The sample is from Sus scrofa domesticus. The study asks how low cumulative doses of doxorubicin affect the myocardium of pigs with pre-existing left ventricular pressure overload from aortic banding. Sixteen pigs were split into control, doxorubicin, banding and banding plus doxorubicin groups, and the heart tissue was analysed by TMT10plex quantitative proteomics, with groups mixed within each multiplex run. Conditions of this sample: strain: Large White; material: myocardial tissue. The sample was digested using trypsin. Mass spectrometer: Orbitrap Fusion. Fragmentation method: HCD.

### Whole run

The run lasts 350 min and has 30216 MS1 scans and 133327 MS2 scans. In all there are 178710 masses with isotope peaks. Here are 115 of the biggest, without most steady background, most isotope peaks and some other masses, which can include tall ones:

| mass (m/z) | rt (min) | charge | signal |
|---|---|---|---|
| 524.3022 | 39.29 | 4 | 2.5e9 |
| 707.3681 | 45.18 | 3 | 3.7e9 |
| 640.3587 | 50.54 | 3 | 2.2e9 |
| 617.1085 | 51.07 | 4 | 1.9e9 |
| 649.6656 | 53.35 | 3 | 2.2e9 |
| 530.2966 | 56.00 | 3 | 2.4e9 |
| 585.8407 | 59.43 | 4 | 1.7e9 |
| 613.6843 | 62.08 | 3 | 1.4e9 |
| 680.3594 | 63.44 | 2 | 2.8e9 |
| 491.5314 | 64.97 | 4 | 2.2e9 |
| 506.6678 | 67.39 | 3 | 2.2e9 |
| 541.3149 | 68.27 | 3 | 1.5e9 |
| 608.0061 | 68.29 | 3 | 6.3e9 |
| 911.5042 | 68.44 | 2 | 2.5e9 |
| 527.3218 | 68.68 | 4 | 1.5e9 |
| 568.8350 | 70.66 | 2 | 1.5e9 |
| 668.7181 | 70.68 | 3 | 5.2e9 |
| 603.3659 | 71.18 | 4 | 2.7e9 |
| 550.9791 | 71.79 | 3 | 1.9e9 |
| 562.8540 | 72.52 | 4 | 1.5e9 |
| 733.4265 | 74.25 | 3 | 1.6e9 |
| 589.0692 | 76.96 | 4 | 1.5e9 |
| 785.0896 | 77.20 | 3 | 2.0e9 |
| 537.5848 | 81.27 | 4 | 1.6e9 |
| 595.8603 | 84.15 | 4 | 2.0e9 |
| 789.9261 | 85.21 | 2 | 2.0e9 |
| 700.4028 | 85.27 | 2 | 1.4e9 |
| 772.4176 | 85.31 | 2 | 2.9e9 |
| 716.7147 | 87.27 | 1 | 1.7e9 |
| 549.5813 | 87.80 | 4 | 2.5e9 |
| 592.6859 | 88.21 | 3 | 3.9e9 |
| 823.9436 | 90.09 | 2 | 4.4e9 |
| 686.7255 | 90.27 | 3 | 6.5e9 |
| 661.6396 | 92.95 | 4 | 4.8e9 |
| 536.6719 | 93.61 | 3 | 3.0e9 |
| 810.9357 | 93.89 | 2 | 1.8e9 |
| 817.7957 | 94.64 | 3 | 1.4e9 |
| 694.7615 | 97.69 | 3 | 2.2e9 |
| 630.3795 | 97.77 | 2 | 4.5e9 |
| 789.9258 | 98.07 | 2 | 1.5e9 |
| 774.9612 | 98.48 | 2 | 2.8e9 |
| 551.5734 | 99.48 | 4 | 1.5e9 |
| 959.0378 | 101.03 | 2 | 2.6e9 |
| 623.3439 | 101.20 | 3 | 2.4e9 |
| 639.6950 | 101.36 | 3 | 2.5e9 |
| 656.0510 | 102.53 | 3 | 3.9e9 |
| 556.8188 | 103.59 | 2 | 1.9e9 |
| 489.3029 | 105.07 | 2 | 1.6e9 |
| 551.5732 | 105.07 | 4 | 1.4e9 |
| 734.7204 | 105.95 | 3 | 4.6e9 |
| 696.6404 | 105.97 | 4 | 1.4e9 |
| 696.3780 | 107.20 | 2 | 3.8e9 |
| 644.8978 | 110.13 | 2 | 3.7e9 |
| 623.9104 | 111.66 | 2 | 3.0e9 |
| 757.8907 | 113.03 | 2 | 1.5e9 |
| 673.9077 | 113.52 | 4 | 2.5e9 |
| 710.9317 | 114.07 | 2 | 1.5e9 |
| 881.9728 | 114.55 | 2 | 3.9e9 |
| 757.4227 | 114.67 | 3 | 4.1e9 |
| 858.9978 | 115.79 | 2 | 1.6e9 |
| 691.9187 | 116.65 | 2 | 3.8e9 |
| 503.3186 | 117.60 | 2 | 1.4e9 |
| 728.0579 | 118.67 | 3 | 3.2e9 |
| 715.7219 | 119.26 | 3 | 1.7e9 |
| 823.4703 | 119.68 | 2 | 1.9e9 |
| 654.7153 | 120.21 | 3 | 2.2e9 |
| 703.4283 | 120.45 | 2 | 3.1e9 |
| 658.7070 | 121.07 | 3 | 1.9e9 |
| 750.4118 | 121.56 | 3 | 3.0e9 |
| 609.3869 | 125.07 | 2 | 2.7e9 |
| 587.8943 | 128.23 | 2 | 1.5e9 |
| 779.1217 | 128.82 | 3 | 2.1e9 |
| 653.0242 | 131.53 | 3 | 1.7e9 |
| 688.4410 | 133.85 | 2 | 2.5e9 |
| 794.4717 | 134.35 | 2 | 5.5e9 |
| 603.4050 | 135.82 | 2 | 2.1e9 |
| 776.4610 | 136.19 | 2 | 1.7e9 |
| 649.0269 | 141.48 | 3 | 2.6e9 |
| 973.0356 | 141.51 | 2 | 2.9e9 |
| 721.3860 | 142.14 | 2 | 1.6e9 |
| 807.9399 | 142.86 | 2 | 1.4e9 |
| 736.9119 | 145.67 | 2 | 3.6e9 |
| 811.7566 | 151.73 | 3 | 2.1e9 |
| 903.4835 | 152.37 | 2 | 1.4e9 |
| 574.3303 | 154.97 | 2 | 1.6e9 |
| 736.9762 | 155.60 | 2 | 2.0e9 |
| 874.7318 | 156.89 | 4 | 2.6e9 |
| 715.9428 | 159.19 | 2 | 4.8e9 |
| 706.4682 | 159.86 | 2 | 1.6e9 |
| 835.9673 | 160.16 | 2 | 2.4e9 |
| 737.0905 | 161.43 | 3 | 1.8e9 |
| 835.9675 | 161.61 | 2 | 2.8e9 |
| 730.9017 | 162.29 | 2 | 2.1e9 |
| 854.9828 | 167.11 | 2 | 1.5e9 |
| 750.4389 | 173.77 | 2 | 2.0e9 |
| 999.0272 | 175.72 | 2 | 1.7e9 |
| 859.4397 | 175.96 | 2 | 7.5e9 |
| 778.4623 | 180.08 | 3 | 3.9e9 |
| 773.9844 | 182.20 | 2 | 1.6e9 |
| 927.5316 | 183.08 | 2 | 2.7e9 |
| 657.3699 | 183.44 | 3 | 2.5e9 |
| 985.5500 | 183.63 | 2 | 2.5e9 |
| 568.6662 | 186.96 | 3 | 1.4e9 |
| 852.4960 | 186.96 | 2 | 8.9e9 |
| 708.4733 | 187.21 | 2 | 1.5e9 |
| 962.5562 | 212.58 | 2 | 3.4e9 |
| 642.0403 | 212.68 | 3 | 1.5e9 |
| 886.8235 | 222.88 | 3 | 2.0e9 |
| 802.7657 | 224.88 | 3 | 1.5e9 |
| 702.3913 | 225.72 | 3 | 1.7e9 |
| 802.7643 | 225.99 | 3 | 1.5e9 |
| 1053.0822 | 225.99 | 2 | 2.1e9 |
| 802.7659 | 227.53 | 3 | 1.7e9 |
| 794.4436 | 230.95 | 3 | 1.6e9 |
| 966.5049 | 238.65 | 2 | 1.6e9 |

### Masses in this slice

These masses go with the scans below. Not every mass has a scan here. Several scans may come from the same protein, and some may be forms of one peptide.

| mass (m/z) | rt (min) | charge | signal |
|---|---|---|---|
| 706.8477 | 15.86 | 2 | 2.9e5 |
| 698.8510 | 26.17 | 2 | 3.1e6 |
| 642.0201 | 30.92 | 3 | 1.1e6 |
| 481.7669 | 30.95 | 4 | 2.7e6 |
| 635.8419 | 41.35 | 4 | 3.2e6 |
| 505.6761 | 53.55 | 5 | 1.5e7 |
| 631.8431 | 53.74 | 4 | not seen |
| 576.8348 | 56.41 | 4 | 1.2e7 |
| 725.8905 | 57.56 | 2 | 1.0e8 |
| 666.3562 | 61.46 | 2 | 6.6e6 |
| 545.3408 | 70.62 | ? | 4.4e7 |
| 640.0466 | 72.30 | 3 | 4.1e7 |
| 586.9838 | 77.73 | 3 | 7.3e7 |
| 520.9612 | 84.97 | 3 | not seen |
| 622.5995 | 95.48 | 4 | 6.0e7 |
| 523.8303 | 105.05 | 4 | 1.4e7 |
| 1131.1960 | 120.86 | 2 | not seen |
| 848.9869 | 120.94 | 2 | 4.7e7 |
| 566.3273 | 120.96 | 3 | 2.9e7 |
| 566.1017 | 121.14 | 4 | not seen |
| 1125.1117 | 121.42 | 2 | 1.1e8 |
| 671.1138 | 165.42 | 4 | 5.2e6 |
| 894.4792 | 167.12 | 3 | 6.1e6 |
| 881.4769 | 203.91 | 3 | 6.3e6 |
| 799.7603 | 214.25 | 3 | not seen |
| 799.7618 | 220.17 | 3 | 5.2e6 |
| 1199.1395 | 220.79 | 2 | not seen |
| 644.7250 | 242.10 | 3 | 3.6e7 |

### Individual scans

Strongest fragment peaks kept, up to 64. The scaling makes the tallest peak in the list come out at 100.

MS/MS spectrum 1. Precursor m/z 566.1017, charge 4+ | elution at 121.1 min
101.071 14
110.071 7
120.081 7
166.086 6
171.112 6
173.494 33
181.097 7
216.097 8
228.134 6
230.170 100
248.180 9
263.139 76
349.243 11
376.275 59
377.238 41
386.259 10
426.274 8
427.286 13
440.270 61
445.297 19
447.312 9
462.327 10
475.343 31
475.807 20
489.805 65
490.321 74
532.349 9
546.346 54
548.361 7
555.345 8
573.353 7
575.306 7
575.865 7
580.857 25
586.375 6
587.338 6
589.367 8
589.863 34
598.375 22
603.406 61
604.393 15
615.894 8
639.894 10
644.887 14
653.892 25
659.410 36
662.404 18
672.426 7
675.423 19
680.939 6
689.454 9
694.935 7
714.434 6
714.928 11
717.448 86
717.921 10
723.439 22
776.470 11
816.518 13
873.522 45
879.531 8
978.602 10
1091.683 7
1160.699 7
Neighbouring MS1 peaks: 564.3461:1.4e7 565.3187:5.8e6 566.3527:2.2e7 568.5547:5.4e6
Sequences that fit:
- [TMT6plex]-FILNVQSK[TMT6plex]PTAEVK[TMT6plex] (99%)
Peak annotations:
ion	m/z
imm(Q)	101.071
imm(F)	120.081
internal-QS	216.097
internal-LN	228.134
whole tag	230.170
a1	349.243
y1	376.275
b1	377.238
internal-SK[TMT6plex]-H2O	427.286
internal-SK[TMT6plex]	445.297
a2	462.327
y2	475.343
b2	490.321
internal-QSK[TMT6plex]-H2O	555.345
internal-QSK[TMT6plex]	573.353
y3-H2O	586.375
b3	603.406
y7^2+	615.894
y8^2+	659.410
internal-VQSK[TMT6plex]	672.426
y4	675.423
a4	689.454
b8^2+	694.935
y9-H2O^2+	714.434
y9-NH3^2+	714.928
b4	717.448
y9^2+	723.439
y5	776.470
b5	816.518
y6	873.522

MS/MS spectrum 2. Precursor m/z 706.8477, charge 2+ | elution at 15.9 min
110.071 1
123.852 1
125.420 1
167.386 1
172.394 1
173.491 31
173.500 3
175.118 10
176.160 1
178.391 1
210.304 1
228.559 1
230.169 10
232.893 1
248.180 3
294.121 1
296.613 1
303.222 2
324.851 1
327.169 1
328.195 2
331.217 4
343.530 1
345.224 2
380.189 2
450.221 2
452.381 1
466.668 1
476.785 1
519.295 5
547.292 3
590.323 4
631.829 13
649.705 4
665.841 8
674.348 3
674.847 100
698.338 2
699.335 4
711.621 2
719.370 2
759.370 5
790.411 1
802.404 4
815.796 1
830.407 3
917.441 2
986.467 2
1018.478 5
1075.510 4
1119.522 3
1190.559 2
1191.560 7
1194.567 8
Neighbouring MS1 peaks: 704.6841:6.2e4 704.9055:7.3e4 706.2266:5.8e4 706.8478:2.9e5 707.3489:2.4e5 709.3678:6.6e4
Sequences that fit:
- [TMT6plex]-TSEM[Oxidation]EASSAVR (90%)
Peak annotations:
ion	m/z
y1	175.118
whole tag	230.169
a1	303.222
y3-NH3	328.195
b1	331.217
y3	345.224
y5	519.295
b3	547.292
y6	590.323
precursor-CH4SO^2+	674.847
precursor-NH3^2+	698.338
y7	719.370
b5-CH4SO	759.370
y8-CH4SO	802.404
b6-CH4SO	830.407
b7-CH4SO	917.441
y10-CH4SO	1018.478
b9-CH4SO	1075.510

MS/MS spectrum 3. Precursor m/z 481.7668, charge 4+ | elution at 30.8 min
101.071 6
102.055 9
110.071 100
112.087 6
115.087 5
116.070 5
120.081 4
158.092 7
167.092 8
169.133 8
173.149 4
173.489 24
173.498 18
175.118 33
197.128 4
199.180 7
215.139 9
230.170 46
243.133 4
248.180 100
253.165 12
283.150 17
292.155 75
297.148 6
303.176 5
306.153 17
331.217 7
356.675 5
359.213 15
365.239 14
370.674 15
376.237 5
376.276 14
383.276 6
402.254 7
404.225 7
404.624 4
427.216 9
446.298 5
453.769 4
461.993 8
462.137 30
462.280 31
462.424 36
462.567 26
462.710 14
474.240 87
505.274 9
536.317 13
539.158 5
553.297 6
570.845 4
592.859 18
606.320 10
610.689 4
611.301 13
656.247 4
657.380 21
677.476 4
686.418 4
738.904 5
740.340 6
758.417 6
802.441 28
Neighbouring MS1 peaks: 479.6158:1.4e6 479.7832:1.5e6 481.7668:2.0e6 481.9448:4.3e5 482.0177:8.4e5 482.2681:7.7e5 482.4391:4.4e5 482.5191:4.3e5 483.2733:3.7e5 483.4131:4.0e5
Sequences that fit:
- [TMT6plex]-EDHELLRPVTTTQR (99%)
Peak annotations:
ion	m/z
imm(Q)	101.071
imm(E)	102.055
imm(H)	110.071
imm(R-NH3)	112.087
y1-NH3	158.092
internal-PV-CO	169.133
y1	175.118
internal-PV	197.128
internal-EL-CO	215.139
whole tag	230.170
internal-EL	243.133
b3-H2O^2+	297.148
y2	303.176
b3^2+	306.153
a1	331.217
b1	359.213
b4^2+	370.674
internal-LLR	383.276
y3	404.225
b5^2+	427.216
b2	474.240
y4	505.274
y9^2+	536.317
b7-NH3^2+	553.297
y10^2+	592.859
y5	606.320
b3	611.301
y11^2+	657.380
b4	740.340
y7	802.441

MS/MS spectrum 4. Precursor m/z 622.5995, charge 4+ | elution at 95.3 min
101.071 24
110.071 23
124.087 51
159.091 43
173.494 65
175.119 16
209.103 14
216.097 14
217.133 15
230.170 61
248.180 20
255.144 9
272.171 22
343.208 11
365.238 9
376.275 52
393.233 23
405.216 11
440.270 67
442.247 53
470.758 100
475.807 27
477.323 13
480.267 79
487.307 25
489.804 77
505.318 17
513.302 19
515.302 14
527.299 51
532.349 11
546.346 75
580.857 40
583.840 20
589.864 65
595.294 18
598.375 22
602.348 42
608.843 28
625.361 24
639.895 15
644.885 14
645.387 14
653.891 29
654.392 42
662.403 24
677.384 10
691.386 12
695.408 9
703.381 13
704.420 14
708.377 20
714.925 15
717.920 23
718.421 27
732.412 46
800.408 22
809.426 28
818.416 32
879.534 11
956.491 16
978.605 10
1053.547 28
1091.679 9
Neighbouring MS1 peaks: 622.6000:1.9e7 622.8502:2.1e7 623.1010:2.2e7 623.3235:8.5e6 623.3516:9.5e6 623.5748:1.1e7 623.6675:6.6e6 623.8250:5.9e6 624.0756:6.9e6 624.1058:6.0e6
Sequences that fit:
- [TMT6plex]-K[TMT6plex]YEVLSQQPFTLDHAPR (99%)
Peak annotations:
ion	m/z
imm(Q)	101.071
imm(H)	110.071
y1	175.119
whole tag	230.170
y2-NH3	255.144
y2	272.171
y3	343.208
y7^2+	405.216
b3^2+	440.270
y4	480.267
b4^2+	489.804
b5^2+	546.346
b6-H2O^2+	580.857
b6^2+	589.864
y5	595.294
b7-H2O^2+	644.885
b7-H2O^2+ iso1	645.387
b7^2+	653.891
b7^2+ iso1	654.392
y6	708.377
b8^2+	717.920
b8^2+ iso1	718.421
y7	809.426
b3	879.534
y8	956.491
b4	978.605
y9	1053.547
b5	1091.679

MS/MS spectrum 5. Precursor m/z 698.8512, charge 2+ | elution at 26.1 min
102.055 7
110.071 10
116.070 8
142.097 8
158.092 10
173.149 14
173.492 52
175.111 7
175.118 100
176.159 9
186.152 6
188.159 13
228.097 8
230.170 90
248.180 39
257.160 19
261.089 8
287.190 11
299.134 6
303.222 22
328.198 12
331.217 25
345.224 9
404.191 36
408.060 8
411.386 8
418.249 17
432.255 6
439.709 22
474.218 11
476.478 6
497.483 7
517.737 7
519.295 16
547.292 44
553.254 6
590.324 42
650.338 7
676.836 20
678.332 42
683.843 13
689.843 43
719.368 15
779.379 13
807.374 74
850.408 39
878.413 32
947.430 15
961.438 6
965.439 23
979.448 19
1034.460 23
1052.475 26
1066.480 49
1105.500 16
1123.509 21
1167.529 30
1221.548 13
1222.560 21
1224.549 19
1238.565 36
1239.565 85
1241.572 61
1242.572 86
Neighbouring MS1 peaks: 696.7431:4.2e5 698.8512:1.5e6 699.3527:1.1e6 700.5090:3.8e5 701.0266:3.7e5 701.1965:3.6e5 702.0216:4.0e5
Against scan 2, this peptide measures about 15.99 Da lighter. Shared peaks include scan 2's b1, b3, y1, y3, y6 and y7.
Sequences that fit:
- [TMT6plex]-TSEMEASSAVR (99%)
Peak annotations:
ion	m/z
imm(E)	102.055
y1-NH3	158.092
y1	175.118
whole tag	230.170
y2-NH3	257.160
internal-EM	261.089
a1	303.222
y3-NH3	328.198
b1	331.217
y3	345.224
b2	418.249
y4	432.255
b3	547.292
y6	590.324
a4	650.338
b4	678.332
precursor-H2O^2+	689.843
y7	719.368
a5	779.379
b5	807.374
y8	850.408
b6	878.413
b7-H2O	947.430
y9-H2O	961.438
b7	965.439
y9	979.448
b8-H2O	1034.460
b8	1052.475
y10	1066.480
b9-H2O	1105.500
b9	1123.509

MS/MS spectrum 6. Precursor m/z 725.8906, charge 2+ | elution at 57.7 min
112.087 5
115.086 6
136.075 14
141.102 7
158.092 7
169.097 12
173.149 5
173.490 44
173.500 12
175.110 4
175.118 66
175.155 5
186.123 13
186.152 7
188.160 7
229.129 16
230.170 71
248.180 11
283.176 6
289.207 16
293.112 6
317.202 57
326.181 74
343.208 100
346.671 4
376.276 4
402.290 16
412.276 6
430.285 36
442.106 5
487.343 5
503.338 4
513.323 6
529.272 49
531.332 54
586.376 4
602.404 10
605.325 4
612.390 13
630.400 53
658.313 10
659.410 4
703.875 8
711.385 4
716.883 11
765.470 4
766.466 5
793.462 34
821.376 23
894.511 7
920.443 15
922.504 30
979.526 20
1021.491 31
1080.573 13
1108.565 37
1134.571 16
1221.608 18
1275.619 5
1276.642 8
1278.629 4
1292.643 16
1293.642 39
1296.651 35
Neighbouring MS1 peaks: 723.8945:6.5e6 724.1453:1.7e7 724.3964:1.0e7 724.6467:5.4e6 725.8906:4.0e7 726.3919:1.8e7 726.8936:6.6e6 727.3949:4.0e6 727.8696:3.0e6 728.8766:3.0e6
Sequences that fit:
- [TMT6plex]-SITVYEGEPAR (99%)
Peak annotations:
ion	m/z
imm(R-NH3)	112.087
imm(Y)	136.075
internal-PA-CO	141.102
y1-NH3	158.092
internal-PA	169.097
y1	175.118
y2-NH3	229.129
whole tag	230.170
a1	289.207
internal-YE	293.112
b1	317.202
y3-NH3	326.181
y3	343.208
a2	402.290
b2-H2O	412.276
b2	430.285
a3	503.338
b3-H2O	513.323
y5	529.272
b3	531.332
a4	602.404
b4-H2O	612.390
b4	630.400
y6	658.313
precursor-H2O^2+	716.883
a5	765.470
b5	793.462
y7	821.376
a6	894.511
y8	920.443
b6	922.504
b7	979.526
y9	1021.491
a8	1080.573
b8	1108.565
y10	1134.571

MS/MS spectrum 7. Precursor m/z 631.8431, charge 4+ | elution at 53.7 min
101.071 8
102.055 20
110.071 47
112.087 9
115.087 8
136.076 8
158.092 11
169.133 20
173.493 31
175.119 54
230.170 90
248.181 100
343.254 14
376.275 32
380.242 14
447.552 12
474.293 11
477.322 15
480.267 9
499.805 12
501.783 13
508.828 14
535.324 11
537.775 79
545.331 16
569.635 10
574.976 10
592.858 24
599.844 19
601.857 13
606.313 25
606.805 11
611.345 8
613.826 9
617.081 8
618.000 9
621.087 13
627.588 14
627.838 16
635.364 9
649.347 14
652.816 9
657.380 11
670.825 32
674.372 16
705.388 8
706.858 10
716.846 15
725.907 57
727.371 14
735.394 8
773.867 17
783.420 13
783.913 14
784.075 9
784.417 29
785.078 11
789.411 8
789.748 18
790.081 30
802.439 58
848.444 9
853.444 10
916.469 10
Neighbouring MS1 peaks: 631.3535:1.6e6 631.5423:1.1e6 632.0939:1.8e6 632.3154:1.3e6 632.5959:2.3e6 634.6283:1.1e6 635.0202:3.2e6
Against scan 3, the neutral mass is about 600.31 Da heavier. The peaks in common include scan 3's y1, y5, y7, y10^2+ and y11^2+. Shifted by that mass, divided by the ion's charge: scan 3's b4^2+ to 670.825 (b9^2+ here), b5^2+ to 727.371 (b10^2+ here).
Sequences that fit:
- [TMT6plex]-IMAEREDHELLRPVTTTQR (99%)
Peak annotations:
ion	m/z
imm(Q)	101.071
imm(E)	102.055
imm(H)	110.071
imm(R-NH3)	112.087
y1-NH3	158.092
y1	175.119
whole tag	230.170
b1	343.254
b9^3+	447.552
b2	474.293
b6^2+	480.267
b7^2+	537.775
b3	545.331
b12^3+	574.976
y10^2+	592.858
y5	606.313
precursor-NH3^4+	627.588
precursor-NH3^4+ iso1	627.838
y11^2+	657.380
b9^2+	670.825
b4	674.372
y6	705.388
y12^2+	725.907
b10^2+	727.371
y13^2+	783.420
b11^2+	783.913
b18^3+	784.075
y7	802.439
b12-NH3^2+	853.444

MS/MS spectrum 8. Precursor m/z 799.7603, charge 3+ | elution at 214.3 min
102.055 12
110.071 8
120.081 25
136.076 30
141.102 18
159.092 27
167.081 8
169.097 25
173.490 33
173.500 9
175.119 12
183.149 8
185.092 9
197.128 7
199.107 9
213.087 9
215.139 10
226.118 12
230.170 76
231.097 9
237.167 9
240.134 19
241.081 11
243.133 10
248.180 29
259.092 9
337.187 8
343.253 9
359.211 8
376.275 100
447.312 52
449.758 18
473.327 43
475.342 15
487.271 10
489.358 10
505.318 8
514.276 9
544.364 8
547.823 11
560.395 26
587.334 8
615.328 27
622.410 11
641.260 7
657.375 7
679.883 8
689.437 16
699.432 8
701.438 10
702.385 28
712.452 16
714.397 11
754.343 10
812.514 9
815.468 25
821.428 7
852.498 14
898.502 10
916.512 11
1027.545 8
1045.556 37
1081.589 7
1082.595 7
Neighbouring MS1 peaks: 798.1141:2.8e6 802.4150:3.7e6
Sequences that fit:
- [TMT6plex]-EITEITEIEEEYEIAK[TMT6plex] (99%)
Peak annotations:
ion	m/z
imm(E)	102.055
imm(Y)	136.076
whole tag	230.170
b1	359.211
y1	376.275
y2	447.312
y3	560.395
y4	689.437
b4	702.385
b5	815.468
y5	852.498
b6-H2O	898.502
b6	916.512
b7-H2O	1027.545
b7	1045.556

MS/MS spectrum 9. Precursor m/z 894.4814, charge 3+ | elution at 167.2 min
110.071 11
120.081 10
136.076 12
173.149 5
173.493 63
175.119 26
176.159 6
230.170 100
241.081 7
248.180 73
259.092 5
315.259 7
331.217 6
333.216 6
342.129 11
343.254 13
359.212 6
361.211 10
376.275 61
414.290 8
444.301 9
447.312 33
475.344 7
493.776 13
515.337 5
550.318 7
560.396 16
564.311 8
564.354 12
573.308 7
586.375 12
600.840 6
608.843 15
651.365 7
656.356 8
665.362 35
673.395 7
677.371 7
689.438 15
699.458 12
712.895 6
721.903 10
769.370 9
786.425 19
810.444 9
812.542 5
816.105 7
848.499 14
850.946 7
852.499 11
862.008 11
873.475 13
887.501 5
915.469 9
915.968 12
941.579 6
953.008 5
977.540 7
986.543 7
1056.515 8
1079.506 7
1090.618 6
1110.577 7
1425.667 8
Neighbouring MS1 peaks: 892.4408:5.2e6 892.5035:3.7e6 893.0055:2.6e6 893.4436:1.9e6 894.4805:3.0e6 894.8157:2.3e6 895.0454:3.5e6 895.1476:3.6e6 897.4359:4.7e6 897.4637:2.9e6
Against scan 8, this peptide measures about 284.16 Da heavier. Shared peaks include that scan's y1, y2, y3, y4 and y5. Moved by the same mass: scan 8's b4 to 986.543 (b6 here).
Sequences that fit:
- [TMT6plex]-QREITEITEIEEEYEIAK[TMT6plex] (99%)
Peak annotations:
ion	m/z
imm(Y)	136.076
whole tag	230.170
y1	376.275
y2	447.312
b6^2+	493.776
b7^2+	550.318
y3	560.396
b8^2+	600.840
b9-H2O^2+	656.356
b9^2+	665.362
y4	689.438
b10-H2O^2+	712.895
b10^2+	721.903
b11^2+	786.425
b12^2+	850.946
y5	852.499
b13^2+	915.469
b13^2+ iso1	915.968
b6	986.543
y7	1110.577

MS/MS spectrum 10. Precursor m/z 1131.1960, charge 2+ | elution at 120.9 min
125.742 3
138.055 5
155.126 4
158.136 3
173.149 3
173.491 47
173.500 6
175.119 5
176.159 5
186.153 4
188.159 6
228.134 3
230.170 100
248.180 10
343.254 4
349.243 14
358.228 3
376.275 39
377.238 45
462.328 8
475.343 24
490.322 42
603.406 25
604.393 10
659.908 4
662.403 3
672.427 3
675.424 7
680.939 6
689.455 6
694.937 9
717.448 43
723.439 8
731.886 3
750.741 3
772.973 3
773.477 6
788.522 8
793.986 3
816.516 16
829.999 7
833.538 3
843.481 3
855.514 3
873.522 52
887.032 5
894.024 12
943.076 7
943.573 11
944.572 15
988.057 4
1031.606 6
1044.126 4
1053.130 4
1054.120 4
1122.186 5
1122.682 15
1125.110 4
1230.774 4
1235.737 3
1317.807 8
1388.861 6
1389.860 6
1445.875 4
Same neutral mass as scan 1, at another charge and at about the same time. The peaks in common include that scan's b4, b5, b8^2+, y1, y2, y4, y6 and y9^2+.
Sequences that fit:
- [TMT6plex]-FILNVQSK[TMT6plex]PTAEVK[TMT6plex] (99%)
Peak annotations:
ion	m/z
internal-LN	228.134
whole tag	230.170
a1	349.243
y1	376.275
b1	377.238
a2	462.328
y2	475.343
b2	490.322
b3	603.406
internal-VQSK[TMT6plex]	672.427
y4	675.424
a4	689.455
b8^2+	694.937
b4	717.448
y9^2+	723.439
y10^2+	772.973
a5	788.522
b10^2+	793.986
b5	816.516
y11^2+	829.999
y6-H2O	855.514
y6	873.522
b12^2+	894.024
y13^2+	943.076
y13^2+ iso1	943.573
b6	944.572
b7	1031.606
precursor-H2O^2+	1122.186
precursor-NH3^2+	1122.682
y7	1230.774
y8	1317.807
b8	1388.861
b8 iso1	1389.860
y9	1445.875

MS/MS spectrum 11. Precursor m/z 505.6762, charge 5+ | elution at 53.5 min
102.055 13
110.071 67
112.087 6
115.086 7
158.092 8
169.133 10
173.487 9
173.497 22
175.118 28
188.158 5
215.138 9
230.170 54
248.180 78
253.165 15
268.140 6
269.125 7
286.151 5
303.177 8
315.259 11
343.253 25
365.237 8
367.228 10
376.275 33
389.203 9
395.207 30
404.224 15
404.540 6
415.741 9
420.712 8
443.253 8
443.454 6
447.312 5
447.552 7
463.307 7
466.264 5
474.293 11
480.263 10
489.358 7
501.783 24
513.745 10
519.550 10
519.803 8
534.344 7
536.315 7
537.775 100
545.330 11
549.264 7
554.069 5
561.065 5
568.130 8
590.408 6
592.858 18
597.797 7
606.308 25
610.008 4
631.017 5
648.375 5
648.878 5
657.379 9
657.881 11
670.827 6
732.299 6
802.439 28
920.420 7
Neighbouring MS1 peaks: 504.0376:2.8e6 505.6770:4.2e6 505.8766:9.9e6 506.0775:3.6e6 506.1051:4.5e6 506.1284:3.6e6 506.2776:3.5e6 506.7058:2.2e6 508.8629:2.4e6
The same neutral mass as scan 7, in a different charge state and at about the same time. Recurring here: scan 7's b6^2+, b7^2+, b9^2+, b9^3+, y1, y7, y10^2+ and y11^2+.
Sequences that fit:
- [TMT6plex]-IMAEREDHELLRPVTTTQR (99%)
Peak annotations:
ion	m/z
imm(E)	102.055
imm(H)	110.071
imm(R-NH3)	112.087
y1-NH3	158.092
y1	175.118
whole tag	230.170
y2-NH3	286.151
y2	303.177
a1	315.259
b1	343.253
y3	404.224
b8^3+	404.540
b5^2+	415.741
b9^3+	447.552
b2	474.293
b6^2+	480.263
y9^2+	536.315
b7^2+	537.775
b3	545.330
y10^2+	592.858
b8-NH3^2+	597.797
b8^2+	606.308
y11-H2O^2+	648.375
y11-H2O^2+ iso1	648.878
y11^2+	657.379
y11^2+ iso1	657.881
b9^2+	670.827
y7	802.439

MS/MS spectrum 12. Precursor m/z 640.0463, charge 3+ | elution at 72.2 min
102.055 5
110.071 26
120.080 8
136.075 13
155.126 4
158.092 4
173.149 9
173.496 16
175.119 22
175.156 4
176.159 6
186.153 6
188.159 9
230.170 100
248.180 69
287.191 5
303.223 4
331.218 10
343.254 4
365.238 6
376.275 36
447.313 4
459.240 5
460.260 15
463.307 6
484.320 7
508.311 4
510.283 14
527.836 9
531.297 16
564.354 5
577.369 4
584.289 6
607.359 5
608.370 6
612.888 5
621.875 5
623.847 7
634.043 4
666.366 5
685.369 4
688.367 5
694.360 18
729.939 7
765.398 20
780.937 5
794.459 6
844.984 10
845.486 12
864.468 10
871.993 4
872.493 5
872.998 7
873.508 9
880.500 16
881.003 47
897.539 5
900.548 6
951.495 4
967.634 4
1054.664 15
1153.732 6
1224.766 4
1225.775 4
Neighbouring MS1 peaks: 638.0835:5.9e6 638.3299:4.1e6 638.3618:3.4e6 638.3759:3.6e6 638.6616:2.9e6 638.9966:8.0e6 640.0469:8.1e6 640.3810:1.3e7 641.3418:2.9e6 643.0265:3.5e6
Sequences that fit:
- [TMT6plex]-TEAYAVSSFK[TMT6plex]K[TMT6plex] (99%)
Peak annotations:
ion	m/z
imm(E)	102.055
imm(F)	120.080
imm(Y)	136.075
whole tag	230.170
a1	303.223
b1	331.218
y1	376.275
b2	460.260
y4^2+	484.320
y5^2+	527.836
b3	531.297
y6^2+	577.369
y7^2+	612.888
precursor-H2O^3+	634.043
a4	666.366
b4	694.360
y9^2+	729.939
b5	765.398
y10^2+	794.459
b6	864.468
b7	951.495
y4	967.634
y5	1054.664
y6	1153.732
y7	1224.766
y7 iso1	1225.775

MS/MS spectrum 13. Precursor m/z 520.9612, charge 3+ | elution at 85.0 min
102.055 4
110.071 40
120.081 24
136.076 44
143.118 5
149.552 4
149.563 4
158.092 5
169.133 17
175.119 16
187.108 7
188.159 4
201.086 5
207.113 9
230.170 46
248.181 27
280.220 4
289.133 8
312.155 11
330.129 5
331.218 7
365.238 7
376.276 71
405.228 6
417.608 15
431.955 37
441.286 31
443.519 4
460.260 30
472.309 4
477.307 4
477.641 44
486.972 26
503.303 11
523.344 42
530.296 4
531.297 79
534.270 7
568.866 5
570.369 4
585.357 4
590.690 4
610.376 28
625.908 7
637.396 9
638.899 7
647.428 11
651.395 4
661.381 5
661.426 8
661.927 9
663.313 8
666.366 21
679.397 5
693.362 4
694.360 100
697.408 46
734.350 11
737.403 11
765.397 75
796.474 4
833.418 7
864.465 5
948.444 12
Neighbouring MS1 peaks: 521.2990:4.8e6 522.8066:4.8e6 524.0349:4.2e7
Against scan 12, the neutral mass is about 357.26 Da lighter. Shared peaks include that scan's b1, b2, b3, b4, b5, b6 and y1. Shifted by that mass: that scan's y4 to 610.376 (y3 here), y5 to 697.408 (y4 here), y6 to 796.474 (y5 here).
Sequences that fit:
- [TMT6plex]-TEAYAVSSFK[TMT6plex] (99%)
Peak annotations:
ion	m/z
imm(E)	102.055
imm(F)	120.081
imm(Y)	136.076
internal-VS	187.108
internal-EA	201.086
whole tag	230.170
b1	331.218
y1	376.276
b2	460.260
a3	503.303
y2	523.344
b3	531.297
y3	610.376
a4	666.366
y4-H2O	679.397
b4	694.360
y4	697.408
a5	737.403
b5	765.397
y5	796.474
b6	864.465

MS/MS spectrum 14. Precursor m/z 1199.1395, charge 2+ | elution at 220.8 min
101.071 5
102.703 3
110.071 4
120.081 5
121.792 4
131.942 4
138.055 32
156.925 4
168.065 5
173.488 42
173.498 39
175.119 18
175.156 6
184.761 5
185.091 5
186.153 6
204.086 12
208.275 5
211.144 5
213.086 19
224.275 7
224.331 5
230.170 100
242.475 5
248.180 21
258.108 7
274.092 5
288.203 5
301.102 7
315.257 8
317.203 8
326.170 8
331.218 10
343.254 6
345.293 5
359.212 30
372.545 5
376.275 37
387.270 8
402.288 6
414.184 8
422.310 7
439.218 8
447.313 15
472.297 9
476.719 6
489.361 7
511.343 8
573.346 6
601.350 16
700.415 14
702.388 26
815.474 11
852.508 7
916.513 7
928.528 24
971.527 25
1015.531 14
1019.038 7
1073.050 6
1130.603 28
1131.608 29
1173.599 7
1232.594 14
The same neutral mass as scan 8, in a different charge state, but 7 min later. Shared peaks include scan 8's b1, b4, b5, b6, y1, y2 and y5.
Sequences that fit:
- [TMT6plex]-EITEITEIEEEYEIAK[TMT6plex] (99%)
Peak annotations:
ion	m/z
whole tag	230.170
a1	331.218
b1	359.212
y1	376.275
y2	447.313
b2	472.297
b3	573.346
b4	702.388
b5	815.474
y5	852.508
b6	916.513

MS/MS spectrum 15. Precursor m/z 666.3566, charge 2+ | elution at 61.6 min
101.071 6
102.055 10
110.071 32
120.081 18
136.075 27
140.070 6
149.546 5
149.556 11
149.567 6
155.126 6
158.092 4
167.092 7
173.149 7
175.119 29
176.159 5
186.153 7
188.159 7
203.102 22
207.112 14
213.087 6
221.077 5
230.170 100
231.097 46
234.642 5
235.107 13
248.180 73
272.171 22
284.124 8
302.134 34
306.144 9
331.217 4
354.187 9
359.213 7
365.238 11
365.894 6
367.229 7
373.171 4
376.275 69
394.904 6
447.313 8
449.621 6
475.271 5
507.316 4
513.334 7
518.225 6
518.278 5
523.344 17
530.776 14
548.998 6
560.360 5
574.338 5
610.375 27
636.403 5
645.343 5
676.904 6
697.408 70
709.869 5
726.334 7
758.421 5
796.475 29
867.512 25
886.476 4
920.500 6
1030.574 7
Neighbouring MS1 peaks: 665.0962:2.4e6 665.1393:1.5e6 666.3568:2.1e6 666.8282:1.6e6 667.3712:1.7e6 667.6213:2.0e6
Relative to scan 13, the neutral mass is about 229.16 Da lighter. Recurring here: scan 13's y1, y2, y3, y4 and y5. Moved by the same mass: scan 13's b2 to 231.097, b3 to 302.134.
Sequences that fit:
- TEAYAVSSFK[TMT6plex] (99%)
Peak annotations:
ion	m/z
imm(E)	102.055
imm(F)	120.081
imm(Y)	136.075
a2	203.102
internal-AY-CO	207.112
b2-H2O	213.087
whole tag	230.170
b2	231.097
internal-AY	235.107
b3-H2O	284.124
b3	302.134
internal-AYA	306.144
y1	376.275
b5-H2O	518.225
y2	523.344
y3	610.375
y4	697.408
y5	796.475
y6	867.512
y7	1030.574

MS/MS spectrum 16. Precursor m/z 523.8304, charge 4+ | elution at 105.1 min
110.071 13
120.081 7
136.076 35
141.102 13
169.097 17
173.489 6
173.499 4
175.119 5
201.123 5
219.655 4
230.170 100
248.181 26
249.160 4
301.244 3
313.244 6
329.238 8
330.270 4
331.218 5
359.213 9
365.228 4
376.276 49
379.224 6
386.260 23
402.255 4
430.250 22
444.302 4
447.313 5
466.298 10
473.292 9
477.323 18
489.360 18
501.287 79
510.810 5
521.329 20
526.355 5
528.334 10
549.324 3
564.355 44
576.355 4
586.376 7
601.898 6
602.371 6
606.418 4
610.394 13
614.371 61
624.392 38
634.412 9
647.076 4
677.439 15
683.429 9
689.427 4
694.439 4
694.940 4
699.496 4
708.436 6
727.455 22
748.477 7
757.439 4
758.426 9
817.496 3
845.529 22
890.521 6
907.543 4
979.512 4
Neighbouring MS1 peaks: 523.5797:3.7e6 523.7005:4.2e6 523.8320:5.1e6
Sequences that fit:
- [TMT6plex]-EAAILYK[TMT6plex]PAISTK[TMT6plex] (99%)
Peak annotations:
ion	m/z
imm(Y)	136.076
internal-PA-CO	141.102
internal-PA	169.097
internal-IS	201.123
whole tag	230.170
a1	331.218
b1	359.213
y1	376.276
a2	402.255
b2	430.250
a3	473.292
y2	477.323
b3	501.287
internal-YK[TMT6plex]	521.329
internal-K[TMT6plex]PA	526.355
y3	564.355
a4	586.376
y7^2+	601.898
b4	614.371
b7^2+	624.392
internal-LYK[TMT6plex]	634.412
y4	677.439
y8^2+	683.429
b9^2+	708.436
b5	727.455
y5	748.477
y6	845.529
b6	890.521

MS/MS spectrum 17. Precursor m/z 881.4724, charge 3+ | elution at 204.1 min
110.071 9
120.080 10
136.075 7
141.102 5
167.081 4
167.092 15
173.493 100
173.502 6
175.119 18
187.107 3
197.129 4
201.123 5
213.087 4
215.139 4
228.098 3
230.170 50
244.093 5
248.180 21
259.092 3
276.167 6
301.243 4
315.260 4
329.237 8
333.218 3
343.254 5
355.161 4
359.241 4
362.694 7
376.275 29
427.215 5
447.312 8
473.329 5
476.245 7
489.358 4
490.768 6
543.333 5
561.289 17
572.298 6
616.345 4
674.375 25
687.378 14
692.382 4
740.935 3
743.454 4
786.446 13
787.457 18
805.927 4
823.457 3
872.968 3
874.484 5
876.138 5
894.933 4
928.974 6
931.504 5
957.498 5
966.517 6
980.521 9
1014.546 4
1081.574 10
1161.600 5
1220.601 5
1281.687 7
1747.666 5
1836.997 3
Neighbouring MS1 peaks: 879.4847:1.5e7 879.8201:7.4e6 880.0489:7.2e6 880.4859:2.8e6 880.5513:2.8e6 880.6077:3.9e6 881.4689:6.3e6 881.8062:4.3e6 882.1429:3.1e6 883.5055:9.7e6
Sequences that fit:
- [TMT6plex]-MAEILSGTETVSLTH[Carbamidomethyl]VAQEALR (90%)
Peak annotations:
ion	m/z
imm(H)	110.071
y1	175.119
whole tag	230.170
a1	333.218
y3	359.241
y8^2+	490.768
b3	561.289
y5	616.345
b4	674.375
y6	687.378
y7	786.446
b5	787.457
y14^2+	805.927
b6	874.484
b7	931.504
y8	980.521
b8-H2O	1014.546
y9	1081.574
b9	1161.600
y11	1281.687

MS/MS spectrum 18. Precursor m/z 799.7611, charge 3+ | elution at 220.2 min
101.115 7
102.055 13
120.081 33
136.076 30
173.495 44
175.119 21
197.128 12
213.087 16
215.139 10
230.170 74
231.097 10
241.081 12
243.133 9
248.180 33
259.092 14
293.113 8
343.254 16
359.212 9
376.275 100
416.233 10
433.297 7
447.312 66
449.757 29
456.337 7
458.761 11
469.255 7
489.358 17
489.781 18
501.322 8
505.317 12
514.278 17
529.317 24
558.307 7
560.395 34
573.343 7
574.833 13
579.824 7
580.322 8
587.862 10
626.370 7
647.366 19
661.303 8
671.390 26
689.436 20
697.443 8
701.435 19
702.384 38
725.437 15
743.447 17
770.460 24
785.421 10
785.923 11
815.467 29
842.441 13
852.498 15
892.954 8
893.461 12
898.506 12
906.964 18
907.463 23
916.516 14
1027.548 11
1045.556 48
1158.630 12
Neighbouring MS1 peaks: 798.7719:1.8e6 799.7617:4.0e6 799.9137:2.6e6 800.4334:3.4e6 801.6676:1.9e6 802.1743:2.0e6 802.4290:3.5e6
The same precursor as scan 8, but 6 min later. Shared peaks include scan 8's b5, b6, b7, y1, y2, y3, y4 and y5.
Sequences that fit:
- [TMT6plex]-EITEITEIEEEYEIAK[TMT6plex] (99%)
Peak annotations:
ion	m/z
imm(E)	102.055
imm(Y)	136.076
whole tag	230.170
b1	359.212
y1	376.275
y2	447.312
y3	560.395
b3	573.343
y4	689.436
b4	702.384
b5	815.467
y5	852.498
b6-H2O	898.506
b6	916.516
b7-H2O	1027.548
b7	1045.556
b8	1158.630

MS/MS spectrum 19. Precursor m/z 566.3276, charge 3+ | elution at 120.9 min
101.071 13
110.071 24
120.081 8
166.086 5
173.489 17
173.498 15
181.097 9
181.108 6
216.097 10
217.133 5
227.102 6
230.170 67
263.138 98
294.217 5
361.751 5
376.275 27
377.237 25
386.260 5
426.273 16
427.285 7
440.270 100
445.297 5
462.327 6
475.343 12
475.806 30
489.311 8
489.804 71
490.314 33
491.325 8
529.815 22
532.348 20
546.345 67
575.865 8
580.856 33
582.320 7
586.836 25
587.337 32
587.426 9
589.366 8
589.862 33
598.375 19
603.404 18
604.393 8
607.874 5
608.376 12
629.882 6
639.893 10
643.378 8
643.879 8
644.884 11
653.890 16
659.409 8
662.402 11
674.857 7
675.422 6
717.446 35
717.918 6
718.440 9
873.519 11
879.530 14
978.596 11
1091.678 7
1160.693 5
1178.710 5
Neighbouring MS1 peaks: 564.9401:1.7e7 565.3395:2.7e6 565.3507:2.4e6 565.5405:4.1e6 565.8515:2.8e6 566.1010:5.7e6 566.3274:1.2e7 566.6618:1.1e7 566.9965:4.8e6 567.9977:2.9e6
Compared with scan 4, the neutral mass is about 790.41 Da lighter. Shared peaks include scan 4's b3^2+, b4, b4^2+, b5, b5^2+, b6^2+, b7^2+ and b8^2+. Shifted by that mass: scan 4's y8 to 166.086 (y1 here), y9 to 263.138 (y2 here).
Sequences that fit:
- [TMT6plex]-K[TMT6plex]YEVLSQQPF (99%)
Peak annotations:
ion	m/z
imm(Q)	101.071
imm(F)	120.081
y1	166.086
internal-SQ	216.097
whole tag	230.170
y2	263.138
b1^2+	294.217
b3^2+	440.270
b4^2+	489.804
b5^2+	546.345
b6-H2O^2+	580.856
b1	587.426
b6^2+	589.862
b7-H2O^2+	644.884
b7^2+	653.890
b8^2+	717.918
b3	879.530
b4	978.596
b5	1091.678
b6-H2O	1160.693
b6	1178.710

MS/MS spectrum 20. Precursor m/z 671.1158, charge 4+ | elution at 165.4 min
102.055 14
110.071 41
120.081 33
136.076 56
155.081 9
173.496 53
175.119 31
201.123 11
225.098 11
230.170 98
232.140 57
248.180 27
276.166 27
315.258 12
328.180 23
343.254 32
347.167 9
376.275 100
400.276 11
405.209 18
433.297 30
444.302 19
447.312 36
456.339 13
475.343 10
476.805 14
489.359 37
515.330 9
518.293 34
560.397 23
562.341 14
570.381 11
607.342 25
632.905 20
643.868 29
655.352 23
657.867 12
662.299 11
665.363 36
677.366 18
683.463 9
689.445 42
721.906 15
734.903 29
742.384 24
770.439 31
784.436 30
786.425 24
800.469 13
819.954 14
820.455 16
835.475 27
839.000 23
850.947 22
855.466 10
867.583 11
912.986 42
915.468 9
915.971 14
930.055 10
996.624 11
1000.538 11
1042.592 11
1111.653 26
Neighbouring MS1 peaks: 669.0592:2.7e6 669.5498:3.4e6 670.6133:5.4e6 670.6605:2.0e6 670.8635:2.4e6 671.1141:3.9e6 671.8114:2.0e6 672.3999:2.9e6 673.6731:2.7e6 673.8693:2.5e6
The same neutral mass as scan 9, at another charge, but 2 min earlier. Recurring here: that scan's b10^2+, b11^2+, b12^2+, b13^2+, y1, y2, y3 and y4.
Sequences that fit:
- [TMT6plex]-QREITEITEIEEEYEIAK[TMT6plex] (99%)
Peak annotations:
ion	m/z
imm(E)	102.055
imm(Y)	136.076
whole tag	230.170
y1	376.275
y2	447.312
y3	560.397
b9^2+	665.363
y4	689.445
b10^2+	721.906
b11^2+	786.425
y5-NH3	835.475
b12^2+	850.947
b13^2+	915.468
b13^2+ iso1	915.971

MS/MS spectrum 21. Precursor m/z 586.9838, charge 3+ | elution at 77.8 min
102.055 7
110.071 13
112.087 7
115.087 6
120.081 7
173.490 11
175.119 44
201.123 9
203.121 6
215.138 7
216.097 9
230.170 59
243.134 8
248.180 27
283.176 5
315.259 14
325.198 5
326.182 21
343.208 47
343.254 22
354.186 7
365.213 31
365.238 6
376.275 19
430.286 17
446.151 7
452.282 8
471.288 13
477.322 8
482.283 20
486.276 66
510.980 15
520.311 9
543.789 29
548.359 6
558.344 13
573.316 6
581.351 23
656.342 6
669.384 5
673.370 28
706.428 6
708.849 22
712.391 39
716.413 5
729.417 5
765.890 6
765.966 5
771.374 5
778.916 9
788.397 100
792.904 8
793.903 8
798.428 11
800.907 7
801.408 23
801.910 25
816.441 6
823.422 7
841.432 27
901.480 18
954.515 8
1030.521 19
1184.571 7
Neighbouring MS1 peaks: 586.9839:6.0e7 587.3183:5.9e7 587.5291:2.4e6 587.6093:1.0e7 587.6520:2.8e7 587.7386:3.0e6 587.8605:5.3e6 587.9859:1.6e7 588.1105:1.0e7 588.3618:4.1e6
Sequences that fit:
- [TMT6plex]-LSQDDLEMVRPAR (99%)
Peak annotations:
ion	m/z
imm(E)	102.055
imm(R-NH3)	112.087
y1	175.119
internal-LE-CO	215.138
internal-SQ	216.097
whole tag	230.170
internal-LE	243.134
a1	315.259
y3-H2O	325.198
y3-NH3	326.182
y3	343.208
b1	343.254
y6^2+	365.213
b2	430.286
internal-SQDD	446.151
y4-NH3	482.283
y8^2+	486.276
y9^2+	543.789
b3	558.344
y5-NH3	581.351
b4-NH3	656.342
b4	673.370
y12^2+	708.849
y6-NH3	712.391
y6	729.417
b5-NH3	771.374
b5	788.397
y7-NH3	841.432
b6	901.480
y8-NH3	954.515
b7	1030.521
y10-NH3	1184.571

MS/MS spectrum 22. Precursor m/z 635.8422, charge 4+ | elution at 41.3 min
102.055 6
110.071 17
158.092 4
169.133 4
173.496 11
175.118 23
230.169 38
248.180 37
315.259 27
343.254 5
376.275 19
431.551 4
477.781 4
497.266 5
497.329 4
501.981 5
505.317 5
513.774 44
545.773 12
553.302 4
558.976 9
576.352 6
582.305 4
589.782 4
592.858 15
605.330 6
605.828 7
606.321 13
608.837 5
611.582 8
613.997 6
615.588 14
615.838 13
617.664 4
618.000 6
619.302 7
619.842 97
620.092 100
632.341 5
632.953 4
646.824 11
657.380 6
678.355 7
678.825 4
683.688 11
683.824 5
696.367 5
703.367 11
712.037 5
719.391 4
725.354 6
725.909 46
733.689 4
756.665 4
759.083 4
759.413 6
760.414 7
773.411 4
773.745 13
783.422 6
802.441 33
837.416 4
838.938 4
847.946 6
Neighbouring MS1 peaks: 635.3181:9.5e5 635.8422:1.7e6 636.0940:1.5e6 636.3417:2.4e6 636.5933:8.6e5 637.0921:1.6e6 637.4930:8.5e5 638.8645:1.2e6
Against scan 11, the neutral mass is about 16.00 Da heavier. The peaks in common include that scan's b1, y1, y7, y10^2+ and y11^2+. Moved by the same mass, divided by the ion's charge: that scan's b7^2+ to 545.773, b9^2+ to 678.825.
Sequences that fit:
- [TMT6plex]-IM[Oxidation]AEREDHELLRPVTTTQR (99%)
Peak annotations:
ion	m/z
imm(E)	102.055
imm(H)	110.071
y1-NH3	158.092
y1	175.118
whole tag	230.169
a1	315.259
b1	343.254
b3-CH4SO	497.329
b7^2+	545.773
y10^2+	592.858
y5	606.321
y15^3+	617.664
y15^3+ iso1	618.000
precursor-CH4SO^4+	619.842
precursor-CH4SO^4+ iso1	620.092
y11^2+	657.380
b9^2+	678.825
y12^2+	725.909
y13^2+	783.422
y7	802.441
y14-H2O^2+	838.938
y14^2+	847.946

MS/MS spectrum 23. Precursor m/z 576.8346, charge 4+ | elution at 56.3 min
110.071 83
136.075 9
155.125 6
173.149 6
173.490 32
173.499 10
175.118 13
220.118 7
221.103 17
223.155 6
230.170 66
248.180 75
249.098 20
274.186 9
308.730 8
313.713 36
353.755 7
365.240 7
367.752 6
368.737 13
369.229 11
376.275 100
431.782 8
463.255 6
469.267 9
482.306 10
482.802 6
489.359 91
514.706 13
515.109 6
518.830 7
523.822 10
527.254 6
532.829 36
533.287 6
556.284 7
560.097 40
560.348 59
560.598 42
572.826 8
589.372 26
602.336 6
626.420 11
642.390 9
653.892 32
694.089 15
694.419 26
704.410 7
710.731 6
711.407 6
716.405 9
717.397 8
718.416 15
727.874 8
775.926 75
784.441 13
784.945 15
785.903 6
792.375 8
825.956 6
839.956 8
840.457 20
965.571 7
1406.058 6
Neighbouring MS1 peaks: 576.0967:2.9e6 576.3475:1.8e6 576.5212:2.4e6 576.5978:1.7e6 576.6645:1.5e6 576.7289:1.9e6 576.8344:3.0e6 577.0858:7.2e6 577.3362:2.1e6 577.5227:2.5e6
Sequences that fit:
- [TMT6plex]-FK[TMT6plex]QTTIEEDQHIK[TMT6plex] (99%)
Peak annotations:
ion	m/z
imm(H)	110.071
whole tag	230.170
y3^2+	313.713
b2^2+	367.752
y4-NH3^2+	369.229
y1	376.275
b3^2+	431.782
b4^2+	482.306
y2	489.359
b5-H2O^2+	523.822
b5^2+	532.829
b6^2+	589.372
y3	626.420
b7^2+	653.892
b8^2+	718.416
b9^2+	775.926
b10^2+	839.956

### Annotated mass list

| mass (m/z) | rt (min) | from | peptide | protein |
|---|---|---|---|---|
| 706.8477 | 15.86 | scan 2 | [TMT6plex]-TSEM[Oxidation]EASSAVR | Titin (A0A8D1CN76) |
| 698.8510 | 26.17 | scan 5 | [TMT6plex]-TSEMEASSAVR | Titin (A0A8D1CN76) |
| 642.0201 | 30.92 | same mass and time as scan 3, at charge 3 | [TMT6plex]-EDHELLRPVTTTQR | Titin (A0A8D1CN76) |
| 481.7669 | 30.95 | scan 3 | [TMT6plex]-EDHELLRPVTTTQR | Titin (A0A8D1CN76) |
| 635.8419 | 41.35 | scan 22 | [TMT6plex]-IM[Oxidation]AEREDHELLRPVTTTQR | Titin (A0A8D1CN76) |
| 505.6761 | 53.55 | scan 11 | [TMT6plex]-IMAEREDHELLRPVTTTQR | Titin (A0A8D1CN76) |
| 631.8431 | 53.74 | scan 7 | [TMT6plex]-IMAEREDHELLRPVTTTQR | Titin (A0A8D1CN76) |
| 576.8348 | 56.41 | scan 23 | [TMT6plex]-FK[TMT6plex]QTTIEEDQHIK[TMT6plex] | Titin (A0A8D1CN76) |
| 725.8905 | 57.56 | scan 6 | [TMT6plex]-SITVYEGEPAR | Titin (A0A8D1CN76) |
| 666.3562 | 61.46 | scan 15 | TEAYAVSSFK[TMT6plex] | Titin (A0A8D1CN76) |
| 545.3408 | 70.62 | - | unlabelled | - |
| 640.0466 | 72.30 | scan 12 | [TMT6plex]-TEAYAVSSFK[TMT6plex]K[TMT6plex] | Titin (A0A8D1CN76) |
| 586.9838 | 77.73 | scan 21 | [TMT6plex]-LSQDDLEMVRPAR | Titin (A0A8D1CN76) |
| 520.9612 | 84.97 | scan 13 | [TMT6plex]-TEAYAVSSFK[TMT6plex] | Titin (A0A8D1CN76) |
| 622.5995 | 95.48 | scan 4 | [TMT6plex]-K[TMT6plex]YEVLSQQPFTLDHAPR | Titin (A0A8D1CN76) |
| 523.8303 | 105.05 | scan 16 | [TMT6plex]-EAAILYK[TMT6plex]PAISTK[TMT6plex] | Titin (A0A8D1CN76) |
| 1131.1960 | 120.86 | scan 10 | [TMT6plex]-FILNVQSK[TMT6plex]PTAEVK[TMT6plex] | Titin (A0A8D1CN76) |
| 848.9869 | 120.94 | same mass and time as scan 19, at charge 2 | [TMT6plex]-K[TMT6plex]YEVLSQQPF | Titin (A0A8D1CN76) |
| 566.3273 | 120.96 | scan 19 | [TMT6plex]-K[TMT6plex]YEVLSQQPF | Titin (A0A8D1CN76) |
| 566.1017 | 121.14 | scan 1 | [TMT6plex]-FILNVQSK[TMT6plex]PTAEVK[TMT6plex] | Titin (A0A8D1CN76) |
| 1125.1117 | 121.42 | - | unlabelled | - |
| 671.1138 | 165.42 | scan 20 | [TMT6plex]-QREITEITEIEEEYEIAK[TMT6plex] | Titin (A0A8D1CN76) |
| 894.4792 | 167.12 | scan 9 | [TMT6plex]-QREITEITEIEEEYEIAK[TMT6plex] | Titin (A0A8D1CN76) |
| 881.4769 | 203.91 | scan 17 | [TMT6plex]-MAEILSGTETVSLTH[Carbamidomethyl]VAQEALR | Titin (A0A8D1CN76) |
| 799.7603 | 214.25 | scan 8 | [TMT6plex]-EITEITEIEEEYEIAK[TMT6plex] | Titin (A0A8D1CN76) |
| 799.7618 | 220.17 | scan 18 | [TMT6plex]-EITEITEIEEEYEIAK[TMT6plex] | Titin (A0A8D1CN76) |
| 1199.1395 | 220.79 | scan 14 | [TMT6plex]-EITEITEIEEEYEIAK[TMT6plex] | Titin (A0A8D1CN76) |
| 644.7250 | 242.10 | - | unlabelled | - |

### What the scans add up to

- Scans 1, 2, 3, 4, 5, 6, 7, 8, 9, 10, 11, 12, 13, 14, 15, 16, 17, 18, 19, 20, 21, 22 and 23: 15 peptides of Titin (A0A8D1CN76). These scans cover residues 25512-25546, 25577-25589, 25653-25665, 25793-25811, 25835-25852, 25956-25972, 25990-26003, 26088-26109 and 26166-26176 of its 27023 residues.